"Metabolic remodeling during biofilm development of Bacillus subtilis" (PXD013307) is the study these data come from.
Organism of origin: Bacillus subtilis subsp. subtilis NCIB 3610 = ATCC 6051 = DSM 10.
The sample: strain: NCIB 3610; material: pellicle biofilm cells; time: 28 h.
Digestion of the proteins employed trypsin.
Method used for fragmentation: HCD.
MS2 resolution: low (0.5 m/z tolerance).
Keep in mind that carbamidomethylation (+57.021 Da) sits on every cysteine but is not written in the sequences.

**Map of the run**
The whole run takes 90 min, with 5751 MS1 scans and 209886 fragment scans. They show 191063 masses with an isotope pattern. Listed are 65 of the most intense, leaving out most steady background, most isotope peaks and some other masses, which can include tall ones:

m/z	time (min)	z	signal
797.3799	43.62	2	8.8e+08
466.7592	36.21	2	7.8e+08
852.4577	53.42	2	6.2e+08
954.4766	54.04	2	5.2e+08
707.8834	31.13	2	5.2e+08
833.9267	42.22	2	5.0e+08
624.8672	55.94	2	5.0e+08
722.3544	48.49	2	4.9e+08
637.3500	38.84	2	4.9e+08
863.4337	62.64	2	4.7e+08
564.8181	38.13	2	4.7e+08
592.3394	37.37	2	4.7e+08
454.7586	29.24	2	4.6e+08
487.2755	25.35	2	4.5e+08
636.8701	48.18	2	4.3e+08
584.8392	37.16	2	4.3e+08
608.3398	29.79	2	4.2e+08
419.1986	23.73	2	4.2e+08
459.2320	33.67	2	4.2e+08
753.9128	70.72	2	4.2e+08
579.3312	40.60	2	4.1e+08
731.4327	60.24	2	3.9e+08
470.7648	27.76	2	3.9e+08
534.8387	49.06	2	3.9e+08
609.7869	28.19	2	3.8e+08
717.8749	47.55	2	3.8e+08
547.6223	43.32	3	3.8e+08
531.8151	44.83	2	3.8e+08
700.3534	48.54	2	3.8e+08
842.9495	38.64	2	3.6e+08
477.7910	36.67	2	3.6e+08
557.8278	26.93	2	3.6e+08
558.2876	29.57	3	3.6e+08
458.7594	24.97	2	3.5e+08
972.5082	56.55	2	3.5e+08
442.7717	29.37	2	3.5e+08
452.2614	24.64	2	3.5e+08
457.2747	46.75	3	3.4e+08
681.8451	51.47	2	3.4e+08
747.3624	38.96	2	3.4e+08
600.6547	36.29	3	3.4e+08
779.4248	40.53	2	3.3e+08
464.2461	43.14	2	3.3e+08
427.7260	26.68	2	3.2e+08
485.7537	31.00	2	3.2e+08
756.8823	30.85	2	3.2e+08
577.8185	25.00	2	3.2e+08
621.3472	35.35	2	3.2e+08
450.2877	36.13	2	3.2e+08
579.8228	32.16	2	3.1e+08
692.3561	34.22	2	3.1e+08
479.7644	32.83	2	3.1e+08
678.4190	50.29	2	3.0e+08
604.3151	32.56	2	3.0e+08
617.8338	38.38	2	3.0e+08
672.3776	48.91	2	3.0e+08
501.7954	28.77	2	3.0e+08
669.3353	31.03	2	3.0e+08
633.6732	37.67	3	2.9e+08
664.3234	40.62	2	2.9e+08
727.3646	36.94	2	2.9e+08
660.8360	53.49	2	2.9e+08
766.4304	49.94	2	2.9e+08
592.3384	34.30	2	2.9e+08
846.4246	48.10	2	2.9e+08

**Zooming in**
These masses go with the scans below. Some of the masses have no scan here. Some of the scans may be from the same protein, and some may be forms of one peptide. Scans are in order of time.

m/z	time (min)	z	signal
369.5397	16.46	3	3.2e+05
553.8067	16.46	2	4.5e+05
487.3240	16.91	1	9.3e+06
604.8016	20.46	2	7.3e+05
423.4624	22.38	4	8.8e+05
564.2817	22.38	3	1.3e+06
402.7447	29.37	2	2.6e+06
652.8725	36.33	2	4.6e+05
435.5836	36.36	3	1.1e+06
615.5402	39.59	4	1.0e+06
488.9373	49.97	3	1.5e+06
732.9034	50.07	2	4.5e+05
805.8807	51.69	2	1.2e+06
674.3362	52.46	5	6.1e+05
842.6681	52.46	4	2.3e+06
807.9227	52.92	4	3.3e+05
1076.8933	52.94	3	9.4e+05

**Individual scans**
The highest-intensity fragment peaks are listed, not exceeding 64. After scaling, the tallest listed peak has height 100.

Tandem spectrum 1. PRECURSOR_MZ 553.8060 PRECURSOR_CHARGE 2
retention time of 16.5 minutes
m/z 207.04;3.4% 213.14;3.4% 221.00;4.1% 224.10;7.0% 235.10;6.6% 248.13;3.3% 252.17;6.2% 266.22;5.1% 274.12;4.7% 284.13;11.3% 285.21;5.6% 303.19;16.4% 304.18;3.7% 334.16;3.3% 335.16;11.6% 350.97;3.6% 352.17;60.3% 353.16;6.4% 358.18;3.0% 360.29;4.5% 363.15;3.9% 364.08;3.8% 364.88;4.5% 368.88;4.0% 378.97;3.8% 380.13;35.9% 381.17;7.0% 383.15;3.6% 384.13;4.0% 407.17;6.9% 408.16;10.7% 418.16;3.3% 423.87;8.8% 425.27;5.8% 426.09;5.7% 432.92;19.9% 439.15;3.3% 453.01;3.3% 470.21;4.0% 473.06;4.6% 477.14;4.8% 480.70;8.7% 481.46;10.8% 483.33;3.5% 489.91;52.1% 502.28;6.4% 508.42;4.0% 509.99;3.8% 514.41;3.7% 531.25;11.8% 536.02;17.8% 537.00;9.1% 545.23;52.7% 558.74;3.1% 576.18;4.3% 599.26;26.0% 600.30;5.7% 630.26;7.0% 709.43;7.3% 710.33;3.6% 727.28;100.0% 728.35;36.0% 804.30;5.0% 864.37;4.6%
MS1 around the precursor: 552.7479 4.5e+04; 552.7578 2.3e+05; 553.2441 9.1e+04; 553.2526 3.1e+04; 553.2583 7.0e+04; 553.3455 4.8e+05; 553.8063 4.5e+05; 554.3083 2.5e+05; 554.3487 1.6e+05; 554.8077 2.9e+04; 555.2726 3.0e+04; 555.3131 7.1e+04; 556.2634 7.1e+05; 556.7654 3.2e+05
Candidate: GANHPVIDRK 0.99
Protein: Carbamoyl phosphate synthase arginine-specific small chain (carA, P36838)
Peak labels: [(303.19, "y2"), (352.17, "a4"), (363.15, "b4-NH3"), (380.13, "b4"), (381.17, "b4+i"), (418.16, "y3"), (423.87, "y7-H2O²⁺"), (432.92, "y7²⁺"), (477.14, "b5"), (480.70, "b9²⁺ or y8-H2O²⁺"), (489.91, "y8²⁺"), (531.25, "y4"), (545.23, "precursor-H2O²⁺"), (576.18, "b6"), (630.26, "y5"), (709.43, "y6-H2O"), (727.28, "y6"), (728.35, "y6+i"), (804.30, "b8"), (864.37, "y7")]

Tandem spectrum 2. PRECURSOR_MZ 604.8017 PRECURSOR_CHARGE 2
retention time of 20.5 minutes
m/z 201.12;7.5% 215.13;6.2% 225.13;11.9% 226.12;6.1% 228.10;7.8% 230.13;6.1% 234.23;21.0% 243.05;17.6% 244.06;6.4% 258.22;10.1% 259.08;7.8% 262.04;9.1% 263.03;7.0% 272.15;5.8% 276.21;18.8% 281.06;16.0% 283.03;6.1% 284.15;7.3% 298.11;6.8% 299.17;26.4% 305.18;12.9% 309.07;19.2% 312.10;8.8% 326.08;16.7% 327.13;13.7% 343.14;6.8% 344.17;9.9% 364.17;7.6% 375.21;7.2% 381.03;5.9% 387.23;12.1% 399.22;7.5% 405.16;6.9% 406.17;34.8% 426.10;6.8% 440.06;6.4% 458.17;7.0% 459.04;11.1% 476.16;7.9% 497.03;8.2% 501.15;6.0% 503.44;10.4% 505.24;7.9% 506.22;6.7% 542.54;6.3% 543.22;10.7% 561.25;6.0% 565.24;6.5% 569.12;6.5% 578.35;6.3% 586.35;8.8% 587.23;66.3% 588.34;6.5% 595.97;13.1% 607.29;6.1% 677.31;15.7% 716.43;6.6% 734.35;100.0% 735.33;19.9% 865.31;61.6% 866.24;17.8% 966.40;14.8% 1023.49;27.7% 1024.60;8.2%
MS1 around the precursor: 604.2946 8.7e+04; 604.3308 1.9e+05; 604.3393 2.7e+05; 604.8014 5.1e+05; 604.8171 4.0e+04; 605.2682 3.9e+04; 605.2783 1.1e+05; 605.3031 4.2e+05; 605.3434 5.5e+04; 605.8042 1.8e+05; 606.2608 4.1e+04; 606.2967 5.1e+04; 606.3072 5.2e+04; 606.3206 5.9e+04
Candidate: ANGTMGATVTASK 0.99
Protein: Carbamoyl phosphate synthase arginine-specific small chain (carA, P36838)
Peak labels: [(215.13, "a3"), (225.13, "b3-H2O"), (234.23, "y2"), (243.05, "b3"), (305.18, "y3"), (326.08, "b4-H2O"), (344.17, "b4"), (406.17, "y4"), (458.17, "b5-NH3"), (505.24, "y5"), (595.97, "precursor-H2O²⁺"), (677.31, "y7"), (716.43, "y8-H2O"), (734.35, "y8"), (735.33, "y8+i"), (865.31, "y9"), (866.24, "y9+i"), (966.40, "y10"), (1023.49, "y11"), (1024.60, "y11+i")]

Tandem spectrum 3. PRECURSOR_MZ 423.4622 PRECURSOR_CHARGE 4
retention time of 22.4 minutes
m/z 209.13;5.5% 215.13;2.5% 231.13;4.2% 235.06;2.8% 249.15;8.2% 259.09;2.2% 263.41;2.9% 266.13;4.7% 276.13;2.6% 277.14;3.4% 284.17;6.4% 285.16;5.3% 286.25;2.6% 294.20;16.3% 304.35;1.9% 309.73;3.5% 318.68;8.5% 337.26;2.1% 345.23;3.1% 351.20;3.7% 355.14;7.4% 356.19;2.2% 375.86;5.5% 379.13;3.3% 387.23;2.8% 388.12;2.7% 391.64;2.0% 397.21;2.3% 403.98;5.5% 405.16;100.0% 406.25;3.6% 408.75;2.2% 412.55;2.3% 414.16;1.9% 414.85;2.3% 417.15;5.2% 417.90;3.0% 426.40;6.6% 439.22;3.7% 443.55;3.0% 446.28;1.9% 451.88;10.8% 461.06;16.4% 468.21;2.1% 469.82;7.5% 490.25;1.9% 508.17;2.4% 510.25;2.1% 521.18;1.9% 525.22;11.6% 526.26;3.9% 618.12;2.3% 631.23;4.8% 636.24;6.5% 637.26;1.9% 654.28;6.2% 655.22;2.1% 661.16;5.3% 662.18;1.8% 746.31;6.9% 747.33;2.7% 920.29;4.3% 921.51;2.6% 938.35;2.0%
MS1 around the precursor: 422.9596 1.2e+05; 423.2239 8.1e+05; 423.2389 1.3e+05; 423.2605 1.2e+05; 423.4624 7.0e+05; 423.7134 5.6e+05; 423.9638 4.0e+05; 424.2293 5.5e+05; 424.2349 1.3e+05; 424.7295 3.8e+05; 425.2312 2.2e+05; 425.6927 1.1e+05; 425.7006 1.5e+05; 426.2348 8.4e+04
Candidate: FHHVNDTSVEGLAHK 0.99
Protein: Carbamoyl phosphate synthase arginine-specific small chain (carA, P36838)
Peak labels: [(266.13, "y2-H2O"), (284.17, "y2"), (355.14, "y3"), (356.19, "y3+i"), (461.06, "b8-H2O²⁺ or b8-NH3²⁺"), (468.21, "y4"), (521.18, "b4"), (525.22, "y5"), (526.26, "y5+i"), (636.24, "y6-H2O"), (637.26, "y6-H2O+i"), (654.28, "y6"), (655.22, "y6+i"), (938.35, "b8")]

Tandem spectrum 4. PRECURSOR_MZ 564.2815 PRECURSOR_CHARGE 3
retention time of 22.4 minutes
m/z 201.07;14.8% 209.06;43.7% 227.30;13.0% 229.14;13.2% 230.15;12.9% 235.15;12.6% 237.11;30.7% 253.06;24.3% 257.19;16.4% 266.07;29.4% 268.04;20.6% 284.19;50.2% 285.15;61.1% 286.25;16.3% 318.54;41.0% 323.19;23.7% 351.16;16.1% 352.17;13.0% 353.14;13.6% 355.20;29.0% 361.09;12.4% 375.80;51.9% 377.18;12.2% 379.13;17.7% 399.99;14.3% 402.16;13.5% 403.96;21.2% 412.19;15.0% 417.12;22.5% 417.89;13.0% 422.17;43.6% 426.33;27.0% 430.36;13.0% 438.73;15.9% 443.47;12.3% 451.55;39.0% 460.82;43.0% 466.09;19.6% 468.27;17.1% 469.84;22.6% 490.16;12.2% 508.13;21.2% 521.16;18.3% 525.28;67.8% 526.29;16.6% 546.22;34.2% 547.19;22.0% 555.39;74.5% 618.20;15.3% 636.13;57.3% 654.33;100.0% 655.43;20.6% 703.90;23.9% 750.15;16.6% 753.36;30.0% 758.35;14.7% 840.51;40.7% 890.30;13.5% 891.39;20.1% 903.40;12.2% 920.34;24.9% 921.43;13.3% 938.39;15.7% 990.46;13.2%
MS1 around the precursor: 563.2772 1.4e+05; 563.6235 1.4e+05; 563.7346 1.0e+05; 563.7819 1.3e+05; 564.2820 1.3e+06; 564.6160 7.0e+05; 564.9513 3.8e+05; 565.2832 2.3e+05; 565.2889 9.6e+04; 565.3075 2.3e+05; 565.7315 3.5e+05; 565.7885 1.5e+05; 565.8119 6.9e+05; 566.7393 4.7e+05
The same neutral mass as scan 3, at another charge and at about the same time. The peaks in common include that scan's b4, b8, y2, y3, y4, y5 and y6.
Candidate: FHHVNDTSVEGLAHK 0.99
Protein: Carbamoyl phosphate synthase arginine-specific small chain (carA, P36838)
Peak labels: [(257.19, "a2"), (284.19, "y2"), (285.15, "b2"), (355.20, "y3"), (375.80, "b6²⁺"), (377.18, "y7²⁺"), (422.17, "b3"), (426.33, "b7²⁺"), (460.82, "b8-H2O²⁺"), (468.27, "y4"), (469.84, "b8²⁺ or y13³⁺"), (521.16, "b4"), (525.28, "y5"), (526.29, "y5+i"), (654.33, "y6"), (655.43, "y6+i"), (703.90, "y13²⁺"), (753.36, "y7"), (840.51, "y8"), (920.34, "b8-H2O"), (921.43, "b8-H2O+i"), (938.39, "b8")]

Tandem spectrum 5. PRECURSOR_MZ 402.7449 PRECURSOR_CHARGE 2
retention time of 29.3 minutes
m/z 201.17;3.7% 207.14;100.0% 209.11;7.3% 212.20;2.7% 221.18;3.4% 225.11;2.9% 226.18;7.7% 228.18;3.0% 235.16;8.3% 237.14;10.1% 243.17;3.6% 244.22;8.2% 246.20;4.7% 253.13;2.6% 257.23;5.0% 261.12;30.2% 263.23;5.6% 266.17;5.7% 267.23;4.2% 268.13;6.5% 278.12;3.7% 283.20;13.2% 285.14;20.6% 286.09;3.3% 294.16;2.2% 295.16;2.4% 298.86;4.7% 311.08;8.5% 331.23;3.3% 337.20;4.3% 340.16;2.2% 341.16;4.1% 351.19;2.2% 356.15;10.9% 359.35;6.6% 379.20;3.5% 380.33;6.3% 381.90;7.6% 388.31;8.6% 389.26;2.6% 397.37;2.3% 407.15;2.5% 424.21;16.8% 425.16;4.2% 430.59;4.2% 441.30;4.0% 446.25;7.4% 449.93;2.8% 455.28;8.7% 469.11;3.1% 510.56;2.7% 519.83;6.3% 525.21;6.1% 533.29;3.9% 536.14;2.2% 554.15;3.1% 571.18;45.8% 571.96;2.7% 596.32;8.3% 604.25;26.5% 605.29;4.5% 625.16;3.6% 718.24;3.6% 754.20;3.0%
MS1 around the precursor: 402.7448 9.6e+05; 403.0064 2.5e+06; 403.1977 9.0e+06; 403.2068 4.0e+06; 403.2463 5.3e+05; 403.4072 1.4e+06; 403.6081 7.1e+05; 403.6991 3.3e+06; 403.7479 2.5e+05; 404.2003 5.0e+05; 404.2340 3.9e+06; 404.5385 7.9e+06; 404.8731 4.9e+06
Candidate: SIASSLVK 0.90
Protein: Carbamoyl phosphate synthase arginine-specific small chain (carA, P36838)
Peak labels: [(201.17, "b2"), (244.22, "a3"), (246.20, "y2"), (533.29, "y5"), (604.25, "y6"), (605.29, "y6+i")]

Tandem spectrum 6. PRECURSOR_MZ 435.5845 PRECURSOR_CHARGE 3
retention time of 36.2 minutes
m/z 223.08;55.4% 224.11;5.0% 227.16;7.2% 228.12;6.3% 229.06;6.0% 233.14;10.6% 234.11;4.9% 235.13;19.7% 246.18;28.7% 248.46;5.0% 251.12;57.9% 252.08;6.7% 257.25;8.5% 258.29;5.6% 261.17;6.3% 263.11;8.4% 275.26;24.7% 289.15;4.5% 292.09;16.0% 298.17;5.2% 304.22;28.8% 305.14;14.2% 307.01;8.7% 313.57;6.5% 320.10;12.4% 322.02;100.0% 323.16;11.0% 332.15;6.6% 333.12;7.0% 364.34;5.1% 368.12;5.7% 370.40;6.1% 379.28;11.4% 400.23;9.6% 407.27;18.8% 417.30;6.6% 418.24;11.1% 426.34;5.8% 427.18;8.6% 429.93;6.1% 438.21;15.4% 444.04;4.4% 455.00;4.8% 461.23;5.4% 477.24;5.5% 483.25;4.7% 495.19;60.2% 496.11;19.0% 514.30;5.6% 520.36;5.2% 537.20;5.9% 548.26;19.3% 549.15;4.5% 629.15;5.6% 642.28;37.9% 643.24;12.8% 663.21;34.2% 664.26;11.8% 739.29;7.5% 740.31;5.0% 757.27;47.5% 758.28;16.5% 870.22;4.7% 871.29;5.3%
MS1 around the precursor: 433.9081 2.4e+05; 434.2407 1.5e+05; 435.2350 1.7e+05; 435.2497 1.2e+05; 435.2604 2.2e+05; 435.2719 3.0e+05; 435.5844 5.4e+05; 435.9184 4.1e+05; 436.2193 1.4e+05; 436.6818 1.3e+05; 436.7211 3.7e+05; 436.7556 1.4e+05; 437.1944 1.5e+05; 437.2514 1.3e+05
Candidate: HIALIDFGYKK 0.99
Protein: Carbamoyl phosphate synthase arginine-specific small chain (carA, P36838)
Peak labels: [(223.08, "a2"), (233.14, "b2-H2O"), (251.12, "b2"), (322.02, "b3 or y5²⁺"), (332.15, "b6²⁺"), (379.28, "y6²⁺"), (438.21, "y3"), (495.19, "y4"), (496.11, "y4+i"), (548.26, "b5"), (549.15, "b5+i"), (642.28, "y5"), (643.24, "y5+i"), (663.21, "b6"), (664.26, "b6+i"), (739.29, "y6-H2O"), (757.27, "y6"), (758.28, "y6+i")]

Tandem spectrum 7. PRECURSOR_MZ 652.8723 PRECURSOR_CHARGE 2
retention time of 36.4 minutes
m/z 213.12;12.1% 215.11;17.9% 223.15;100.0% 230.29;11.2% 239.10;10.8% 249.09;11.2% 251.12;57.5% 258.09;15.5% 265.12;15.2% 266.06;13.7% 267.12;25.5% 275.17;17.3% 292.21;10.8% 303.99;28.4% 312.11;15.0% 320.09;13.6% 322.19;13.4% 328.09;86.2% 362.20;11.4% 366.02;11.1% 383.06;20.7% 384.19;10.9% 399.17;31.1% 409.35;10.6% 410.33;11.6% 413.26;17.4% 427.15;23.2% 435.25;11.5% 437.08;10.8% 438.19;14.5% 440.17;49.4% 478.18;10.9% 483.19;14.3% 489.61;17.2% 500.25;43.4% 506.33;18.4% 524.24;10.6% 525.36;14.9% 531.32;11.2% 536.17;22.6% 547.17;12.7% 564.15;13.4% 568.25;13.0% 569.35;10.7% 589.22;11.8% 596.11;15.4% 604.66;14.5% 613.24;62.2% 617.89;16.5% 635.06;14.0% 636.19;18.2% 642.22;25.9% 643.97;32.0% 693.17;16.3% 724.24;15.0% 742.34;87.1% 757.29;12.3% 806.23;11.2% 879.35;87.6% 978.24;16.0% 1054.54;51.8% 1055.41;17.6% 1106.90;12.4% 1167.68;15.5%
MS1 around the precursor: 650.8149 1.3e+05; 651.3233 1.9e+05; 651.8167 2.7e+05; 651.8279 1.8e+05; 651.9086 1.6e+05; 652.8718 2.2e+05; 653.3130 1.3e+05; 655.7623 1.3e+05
The same neutral mass as scan 6, at another charge and at about the same time. Shared peaks include that scan's b2, y3, y5 and y6.
Candidate: HIALIDFGYKK 0.99
Protein: Carbamoyl phosphate synthase arginine-specific small chain (carA, P36838)
Peak labels: [(223.15, "a2"), (251.12, "b2"), (258.09, "y2-NH3"), (275.17, "y2"), (322.19, "b3"), (435.25, "b4"), (438.19, "y3"), (478.18, "y4-NH3"), (642.22, "y5"), (643.97, "precursor-H2O²⁺"), (757.29, "y6"), (1054.54, "y9"), (1055.41, "y9+i"), (1167.68, "y10")]

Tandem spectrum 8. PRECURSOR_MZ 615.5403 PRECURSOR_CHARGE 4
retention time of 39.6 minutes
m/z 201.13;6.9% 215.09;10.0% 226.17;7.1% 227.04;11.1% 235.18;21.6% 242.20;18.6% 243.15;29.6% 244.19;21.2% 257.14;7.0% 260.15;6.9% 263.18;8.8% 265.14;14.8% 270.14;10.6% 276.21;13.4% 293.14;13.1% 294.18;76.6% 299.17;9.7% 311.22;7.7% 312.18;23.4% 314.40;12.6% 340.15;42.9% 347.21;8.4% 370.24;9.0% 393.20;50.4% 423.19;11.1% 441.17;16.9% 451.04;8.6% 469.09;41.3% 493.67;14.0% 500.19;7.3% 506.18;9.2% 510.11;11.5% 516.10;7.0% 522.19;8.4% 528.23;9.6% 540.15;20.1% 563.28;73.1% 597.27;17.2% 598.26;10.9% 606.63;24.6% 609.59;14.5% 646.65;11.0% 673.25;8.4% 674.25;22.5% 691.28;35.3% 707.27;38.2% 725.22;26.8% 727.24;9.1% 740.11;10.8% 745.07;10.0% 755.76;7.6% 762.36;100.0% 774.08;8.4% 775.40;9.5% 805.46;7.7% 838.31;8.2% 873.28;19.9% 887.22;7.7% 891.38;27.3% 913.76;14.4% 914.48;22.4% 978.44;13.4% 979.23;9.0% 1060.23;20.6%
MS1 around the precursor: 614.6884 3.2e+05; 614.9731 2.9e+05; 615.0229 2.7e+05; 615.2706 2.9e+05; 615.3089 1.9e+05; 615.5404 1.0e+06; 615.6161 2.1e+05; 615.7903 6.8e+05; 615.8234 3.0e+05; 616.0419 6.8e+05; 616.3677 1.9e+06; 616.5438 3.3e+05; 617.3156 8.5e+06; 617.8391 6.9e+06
Candidate: AAVVYEACDHFSHYEAVYSLK 0.80
Protein: Carbamoyl phosphate synthase arginine-specific small chain (carA, P36838), if the peptide is right
Peak labels: [(242.20, "b3"), (243.15, "y2-NH3"), (260.15, "y2"), (347.21, "y3"), (510.11, "y4"), (707.27, "y17³⁺"), (978.44, "y16²⁺"), (1060.23, "y17²⁺")]

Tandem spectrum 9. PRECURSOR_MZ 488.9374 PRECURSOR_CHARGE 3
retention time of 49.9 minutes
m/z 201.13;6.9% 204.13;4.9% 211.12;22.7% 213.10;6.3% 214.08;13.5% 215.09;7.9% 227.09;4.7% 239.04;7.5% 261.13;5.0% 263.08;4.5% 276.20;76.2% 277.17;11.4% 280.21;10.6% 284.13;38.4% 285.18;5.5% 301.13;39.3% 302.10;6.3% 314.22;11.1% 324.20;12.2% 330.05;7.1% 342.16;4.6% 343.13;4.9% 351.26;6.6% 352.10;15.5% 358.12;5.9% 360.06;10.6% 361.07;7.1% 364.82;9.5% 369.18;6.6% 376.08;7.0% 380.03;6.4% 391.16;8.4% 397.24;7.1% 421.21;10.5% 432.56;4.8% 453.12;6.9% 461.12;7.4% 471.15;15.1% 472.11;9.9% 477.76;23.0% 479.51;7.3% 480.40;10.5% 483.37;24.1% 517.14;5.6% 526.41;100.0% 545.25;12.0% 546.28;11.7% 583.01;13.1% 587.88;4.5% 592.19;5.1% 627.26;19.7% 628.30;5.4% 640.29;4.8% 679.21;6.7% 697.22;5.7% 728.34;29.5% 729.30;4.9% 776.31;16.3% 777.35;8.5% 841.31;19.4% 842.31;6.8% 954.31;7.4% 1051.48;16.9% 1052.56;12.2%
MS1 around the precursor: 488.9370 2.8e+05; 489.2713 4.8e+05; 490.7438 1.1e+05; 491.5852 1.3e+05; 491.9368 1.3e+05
Candidate: WNIPLLTHVDTR 0.99
Protein: Carbamoyl phosphate synthase arginine-specific small chain (carA, P36838)
Peak labels: [(276.20, "y2"), (284.13, "b2-NH3"), (301.13, "b2"), (314.22, "y5²⁺"), (364.82, "y6²⁺"), (369.18, "b6²⁺"), (391.16, "y3"), (397.24, "b3-NH3"), (421.21, "y7²⁺"), (477.76, "y8²⁺"), (526.41, "y9²⁺"), (583.01, "y10²⁺"), (627.26, "y5"), (628.30, "y5+i"), (728.34, "y6"), (729.30, "y6+i"), (841.31, "y7"), (842.31, "y7+i"), (1051.48, "y9"), (1052.56, "y9+i")]

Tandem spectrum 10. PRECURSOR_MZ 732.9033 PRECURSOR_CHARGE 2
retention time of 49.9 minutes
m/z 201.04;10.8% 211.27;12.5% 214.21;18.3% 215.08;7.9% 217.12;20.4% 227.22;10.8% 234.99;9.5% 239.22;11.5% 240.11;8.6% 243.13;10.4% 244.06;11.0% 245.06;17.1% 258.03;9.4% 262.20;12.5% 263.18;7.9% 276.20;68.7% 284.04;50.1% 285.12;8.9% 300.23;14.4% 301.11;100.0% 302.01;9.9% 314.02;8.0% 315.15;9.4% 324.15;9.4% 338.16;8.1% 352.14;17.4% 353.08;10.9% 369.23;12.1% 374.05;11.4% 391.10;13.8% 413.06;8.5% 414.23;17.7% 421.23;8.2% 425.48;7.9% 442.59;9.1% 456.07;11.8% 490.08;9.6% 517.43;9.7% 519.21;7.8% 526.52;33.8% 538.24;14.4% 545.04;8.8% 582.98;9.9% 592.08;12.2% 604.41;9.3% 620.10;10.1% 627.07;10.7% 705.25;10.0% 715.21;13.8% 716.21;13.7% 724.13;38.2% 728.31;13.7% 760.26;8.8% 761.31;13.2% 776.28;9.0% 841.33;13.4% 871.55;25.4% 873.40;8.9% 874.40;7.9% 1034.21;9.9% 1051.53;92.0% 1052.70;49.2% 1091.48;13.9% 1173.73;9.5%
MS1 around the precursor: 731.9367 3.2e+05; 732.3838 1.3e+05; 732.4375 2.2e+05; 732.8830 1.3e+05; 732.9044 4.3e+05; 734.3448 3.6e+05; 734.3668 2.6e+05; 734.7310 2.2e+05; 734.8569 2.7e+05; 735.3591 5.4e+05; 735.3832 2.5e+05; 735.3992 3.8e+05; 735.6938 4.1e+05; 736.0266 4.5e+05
Same neutral mass as scan 9, in a different charge state and at about the same time. The peaks in common include scan 9's y2, y3, y6, y7, y7²⁺, y9, y9²⁺ and y10²⁺.
Candidate: WNIPLLTHVDTR 0.99
Protein: Carbamoyl phosphate synthase arginine-specific small chain (carA, P36838)
Peak labels: [(276.20, "y2"), (284.04, "b2-NH3"), (301.11, "b2"), (391.10, "y3"), (414.23, "b3"), (421.23, "y7²⁺"), (490.08, "y4"), (526.52, "y9²⁺"), (582.98, "y10²⁺"), (724.13, "precursor-H2O²⁺"), (728.31, "y6"), (841.33, "y7"), (1051.53, "y9"), (1052.70, "y9+i")]

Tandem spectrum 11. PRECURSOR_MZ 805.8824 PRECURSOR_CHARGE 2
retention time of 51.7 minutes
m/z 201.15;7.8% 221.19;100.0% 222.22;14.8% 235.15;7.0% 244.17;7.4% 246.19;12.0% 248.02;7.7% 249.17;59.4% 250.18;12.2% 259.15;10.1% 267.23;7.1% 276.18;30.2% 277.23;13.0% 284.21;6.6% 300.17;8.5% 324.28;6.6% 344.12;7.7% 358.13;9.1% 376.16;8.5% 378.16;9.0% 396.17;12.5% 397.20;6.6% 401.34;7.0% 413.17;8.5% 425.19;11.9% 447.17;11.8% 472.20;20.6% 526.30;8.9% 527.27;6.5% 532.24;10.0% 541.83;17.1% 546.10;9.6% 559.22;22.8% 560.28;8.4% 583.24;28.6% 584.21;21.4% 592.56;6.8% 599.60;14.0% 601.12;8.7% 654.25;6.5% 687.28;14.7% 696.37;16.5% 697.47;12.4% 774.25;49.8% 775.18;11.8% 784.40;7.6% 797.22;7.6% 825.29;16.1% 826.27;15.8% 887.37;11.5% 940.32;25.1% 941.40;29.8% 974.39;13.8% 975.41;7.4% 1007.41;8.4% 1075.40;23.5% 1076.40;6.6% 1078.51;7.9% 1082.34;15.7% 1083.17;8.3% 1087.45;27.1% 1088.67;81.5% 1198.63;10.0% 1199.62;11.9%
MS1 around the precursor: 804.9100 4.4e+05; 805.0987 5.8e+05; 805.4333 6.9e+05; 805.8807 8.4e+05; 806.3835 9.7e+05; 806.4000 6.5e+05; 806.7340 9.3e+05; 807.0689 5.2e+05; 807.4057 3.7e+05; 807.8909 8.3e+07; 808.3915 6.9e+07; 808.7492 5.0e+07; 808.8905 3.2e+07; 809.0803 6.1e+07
Candidate: TFFQFDELGTSYR 0.99
Protein: Guanine/hypoxanthine permease PbuG (pbuG, O34987)
Peak labels: [(221.19, "a2"), (249.17, "b2"), (378.16, "b3-H2O"), (396.17, "b3"), (413.17, "y7²⁺"), (425.19, "y3"), (526.30, "y4"), (583.24, "y5"), (654.25, "b5-NH3"), (696.37, "y6"), (825.29, "y7"), (887.37, "a7"), (940.32, "y8"), (1087.45, "y9")]

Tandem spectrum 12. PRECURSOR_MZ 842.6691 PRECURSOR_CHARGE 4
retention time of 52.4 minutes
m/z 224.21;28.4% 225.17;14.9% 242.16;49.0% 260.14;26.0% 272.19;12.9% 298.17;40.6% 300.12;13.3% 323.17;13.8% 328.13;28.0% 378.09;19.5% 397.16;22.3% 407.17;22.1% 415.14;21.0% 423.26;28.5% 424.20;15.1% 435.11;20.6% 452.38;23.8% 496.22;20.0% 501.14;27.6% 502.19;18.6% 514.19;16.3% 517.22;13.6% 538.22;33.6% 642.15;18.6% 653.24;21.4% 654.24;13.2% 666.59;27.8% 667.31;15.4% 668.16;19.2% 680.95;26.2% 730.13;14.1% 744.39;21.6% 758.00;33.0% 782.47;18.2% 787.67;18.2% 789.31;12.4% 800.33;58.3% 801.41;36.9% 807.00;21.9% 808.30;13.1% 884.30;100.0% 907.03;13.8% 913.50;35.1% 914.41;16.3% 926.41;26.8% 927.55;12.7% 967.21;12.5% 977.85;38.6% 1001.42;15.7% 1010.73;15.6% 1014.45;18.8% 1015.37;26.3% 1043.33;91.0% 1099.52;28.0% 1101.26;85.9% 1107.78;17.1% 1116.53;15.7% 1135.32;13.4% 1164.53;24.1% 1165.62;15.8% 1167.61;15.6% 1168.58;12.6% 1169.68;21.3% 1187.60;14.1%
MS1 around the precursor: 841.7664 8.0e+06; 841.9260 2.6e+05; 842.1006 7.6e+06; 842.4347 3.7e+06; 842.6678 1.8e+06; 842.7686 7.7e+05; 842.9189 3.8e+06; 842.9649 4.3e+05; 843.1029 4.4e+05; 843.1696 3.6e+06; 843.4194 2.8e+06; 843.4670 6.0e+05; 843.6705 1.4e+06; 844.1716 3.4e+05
Candidate: KLPVMSVQFHPEAHPGPAESEWIFDDYLK 0.99
Protein: Carbamoyl phosphate synthase arginine-specific small chain (carA, P36838)
Peak labels: [(242.16, "b2"), (260.14, "y2"), (423.26, "y3"), (538.22, "y4"), (653.24, "y5"), (800.33, "y6"), (807.00, "y13²⁺"), (884.30, "y15²⁺"), (913.50, "y7"), (914.41, "y7+i"), (977.85, "y25³⁺"), (1099.52, "y8"), (1101.26, "y19²⁺"), (1135.32, "b21²⁺"), (1167.61, "b10"), (1168.58, "b10+i"), (1169.68, "y20²⁺")]

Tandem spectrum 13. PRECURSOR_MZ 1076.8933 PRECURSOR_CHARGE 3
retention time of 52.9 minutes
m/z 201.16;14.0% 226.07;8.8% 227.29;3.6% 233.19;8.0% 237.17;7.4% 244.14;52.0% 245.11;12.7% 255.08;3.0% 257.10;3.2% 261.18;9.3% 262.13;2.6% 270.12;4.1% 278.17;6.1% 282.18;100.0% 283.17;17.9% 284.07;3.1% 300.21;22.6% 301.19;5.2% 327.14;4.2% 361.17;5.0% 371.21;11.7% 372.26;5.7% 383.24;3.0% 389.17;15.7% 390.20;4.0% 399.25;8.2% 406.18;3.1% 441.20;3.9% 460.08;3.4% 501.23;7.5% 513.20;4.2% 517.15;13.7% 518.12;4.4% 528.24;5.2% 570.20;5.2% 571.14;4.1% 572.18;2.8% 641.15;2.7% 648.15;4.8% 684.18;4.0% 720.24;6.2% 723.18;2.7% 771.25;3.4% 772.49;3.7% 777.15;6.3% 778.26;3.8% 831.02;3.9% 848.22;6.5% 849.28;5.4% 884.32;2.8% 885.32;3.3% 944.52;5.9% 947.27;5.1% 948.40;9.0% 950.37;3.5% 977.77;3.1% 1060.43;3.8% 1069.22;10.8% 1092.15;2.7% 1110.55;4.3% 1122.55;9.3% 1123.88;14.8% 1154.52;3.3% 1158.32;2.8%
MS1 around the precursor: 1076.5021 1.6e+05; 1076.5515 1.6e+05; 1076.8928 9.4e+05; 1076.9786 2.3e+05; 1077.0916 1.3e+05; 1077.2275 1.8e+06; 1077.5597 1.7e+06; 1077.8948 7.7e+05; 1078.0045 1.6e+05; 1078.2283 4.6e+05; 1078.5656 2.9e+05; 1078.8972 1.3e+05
Candidate: VTVVPYQQMEAVYNIKPDGIVLSNGPGDPK 0.90
Protein: Carbamoyl phosphate synthase arginine-specific small chain (carA, P36838)
Peak labels: [(201.16, "b2"), (226.07, "y2-H2O"), (244.14, "y2"), (282.18, "b3-H2O"), (300.21, "b3"), (371.21, "a4"), (399.25, "b4"), (513.20, "y5"), (570.20, "y6"), (771.25, "y8"), (884.32, "y9"), (1092.15, "y21²⁺"), (1123.88, "b20²⁺")]

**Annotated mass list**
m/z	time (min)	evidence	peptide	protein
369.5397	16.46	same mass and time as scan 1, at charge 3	GANHPVIDRK	carA
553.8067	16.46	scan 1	GANHPVIDRK	carA
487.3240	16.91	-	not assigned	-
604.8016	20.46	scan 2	ANGTMGATVTASK	carA
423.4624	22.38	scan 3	FHHVNDTSVEGLAHK	carA
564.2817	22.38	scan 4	FHHVNDTSVEGLAHK	carA
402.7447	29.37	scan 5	SIASSLVK	carA
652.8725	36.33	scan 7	HIALIDFGYKK	carA
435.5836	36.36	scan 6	HIALIDFGYKK	carA
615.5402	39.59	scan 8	AAVVYEACDHFSHYEAVYSLK (uncertain)	carA, if the peptide is right
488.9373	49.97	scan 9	WNIPLLTHVDTR	carA
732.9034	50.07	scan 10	WNIPLLTHVDTR	carA
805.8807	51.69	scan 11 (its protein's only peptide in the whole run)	TFFQFDELGTSYR	pbuG (rests on one peptide)
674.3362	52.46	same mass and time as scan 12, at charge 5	KLPVMSVQFHPEAHPGPAESEWIFDDYLK	carA
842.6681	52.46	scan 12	KLPVMSVQFHPEAHPGPAESEWIFDDYLK	carA
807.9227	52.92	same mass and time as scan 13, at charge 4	VTVVPYQQMEAVYNIKPDGIVLSNGPGDPK	carA
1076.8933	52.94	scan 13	VTVVPYQQMEAVYNIKPDGIVLSNGPGDPK	carA

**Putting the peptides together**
- Scans 1, 2, 3, 4, 5, 6, 7, 9, 10, 12 and 13: 8 peptides of Carbamoyl phosphate synthase arginine-specific small chain (carA, P36838). These scans cover residues 102-113, 121-133, 163-181, 186-215, 260-269 and 298-341 of its 353 residues. Scan 8 may belong here too.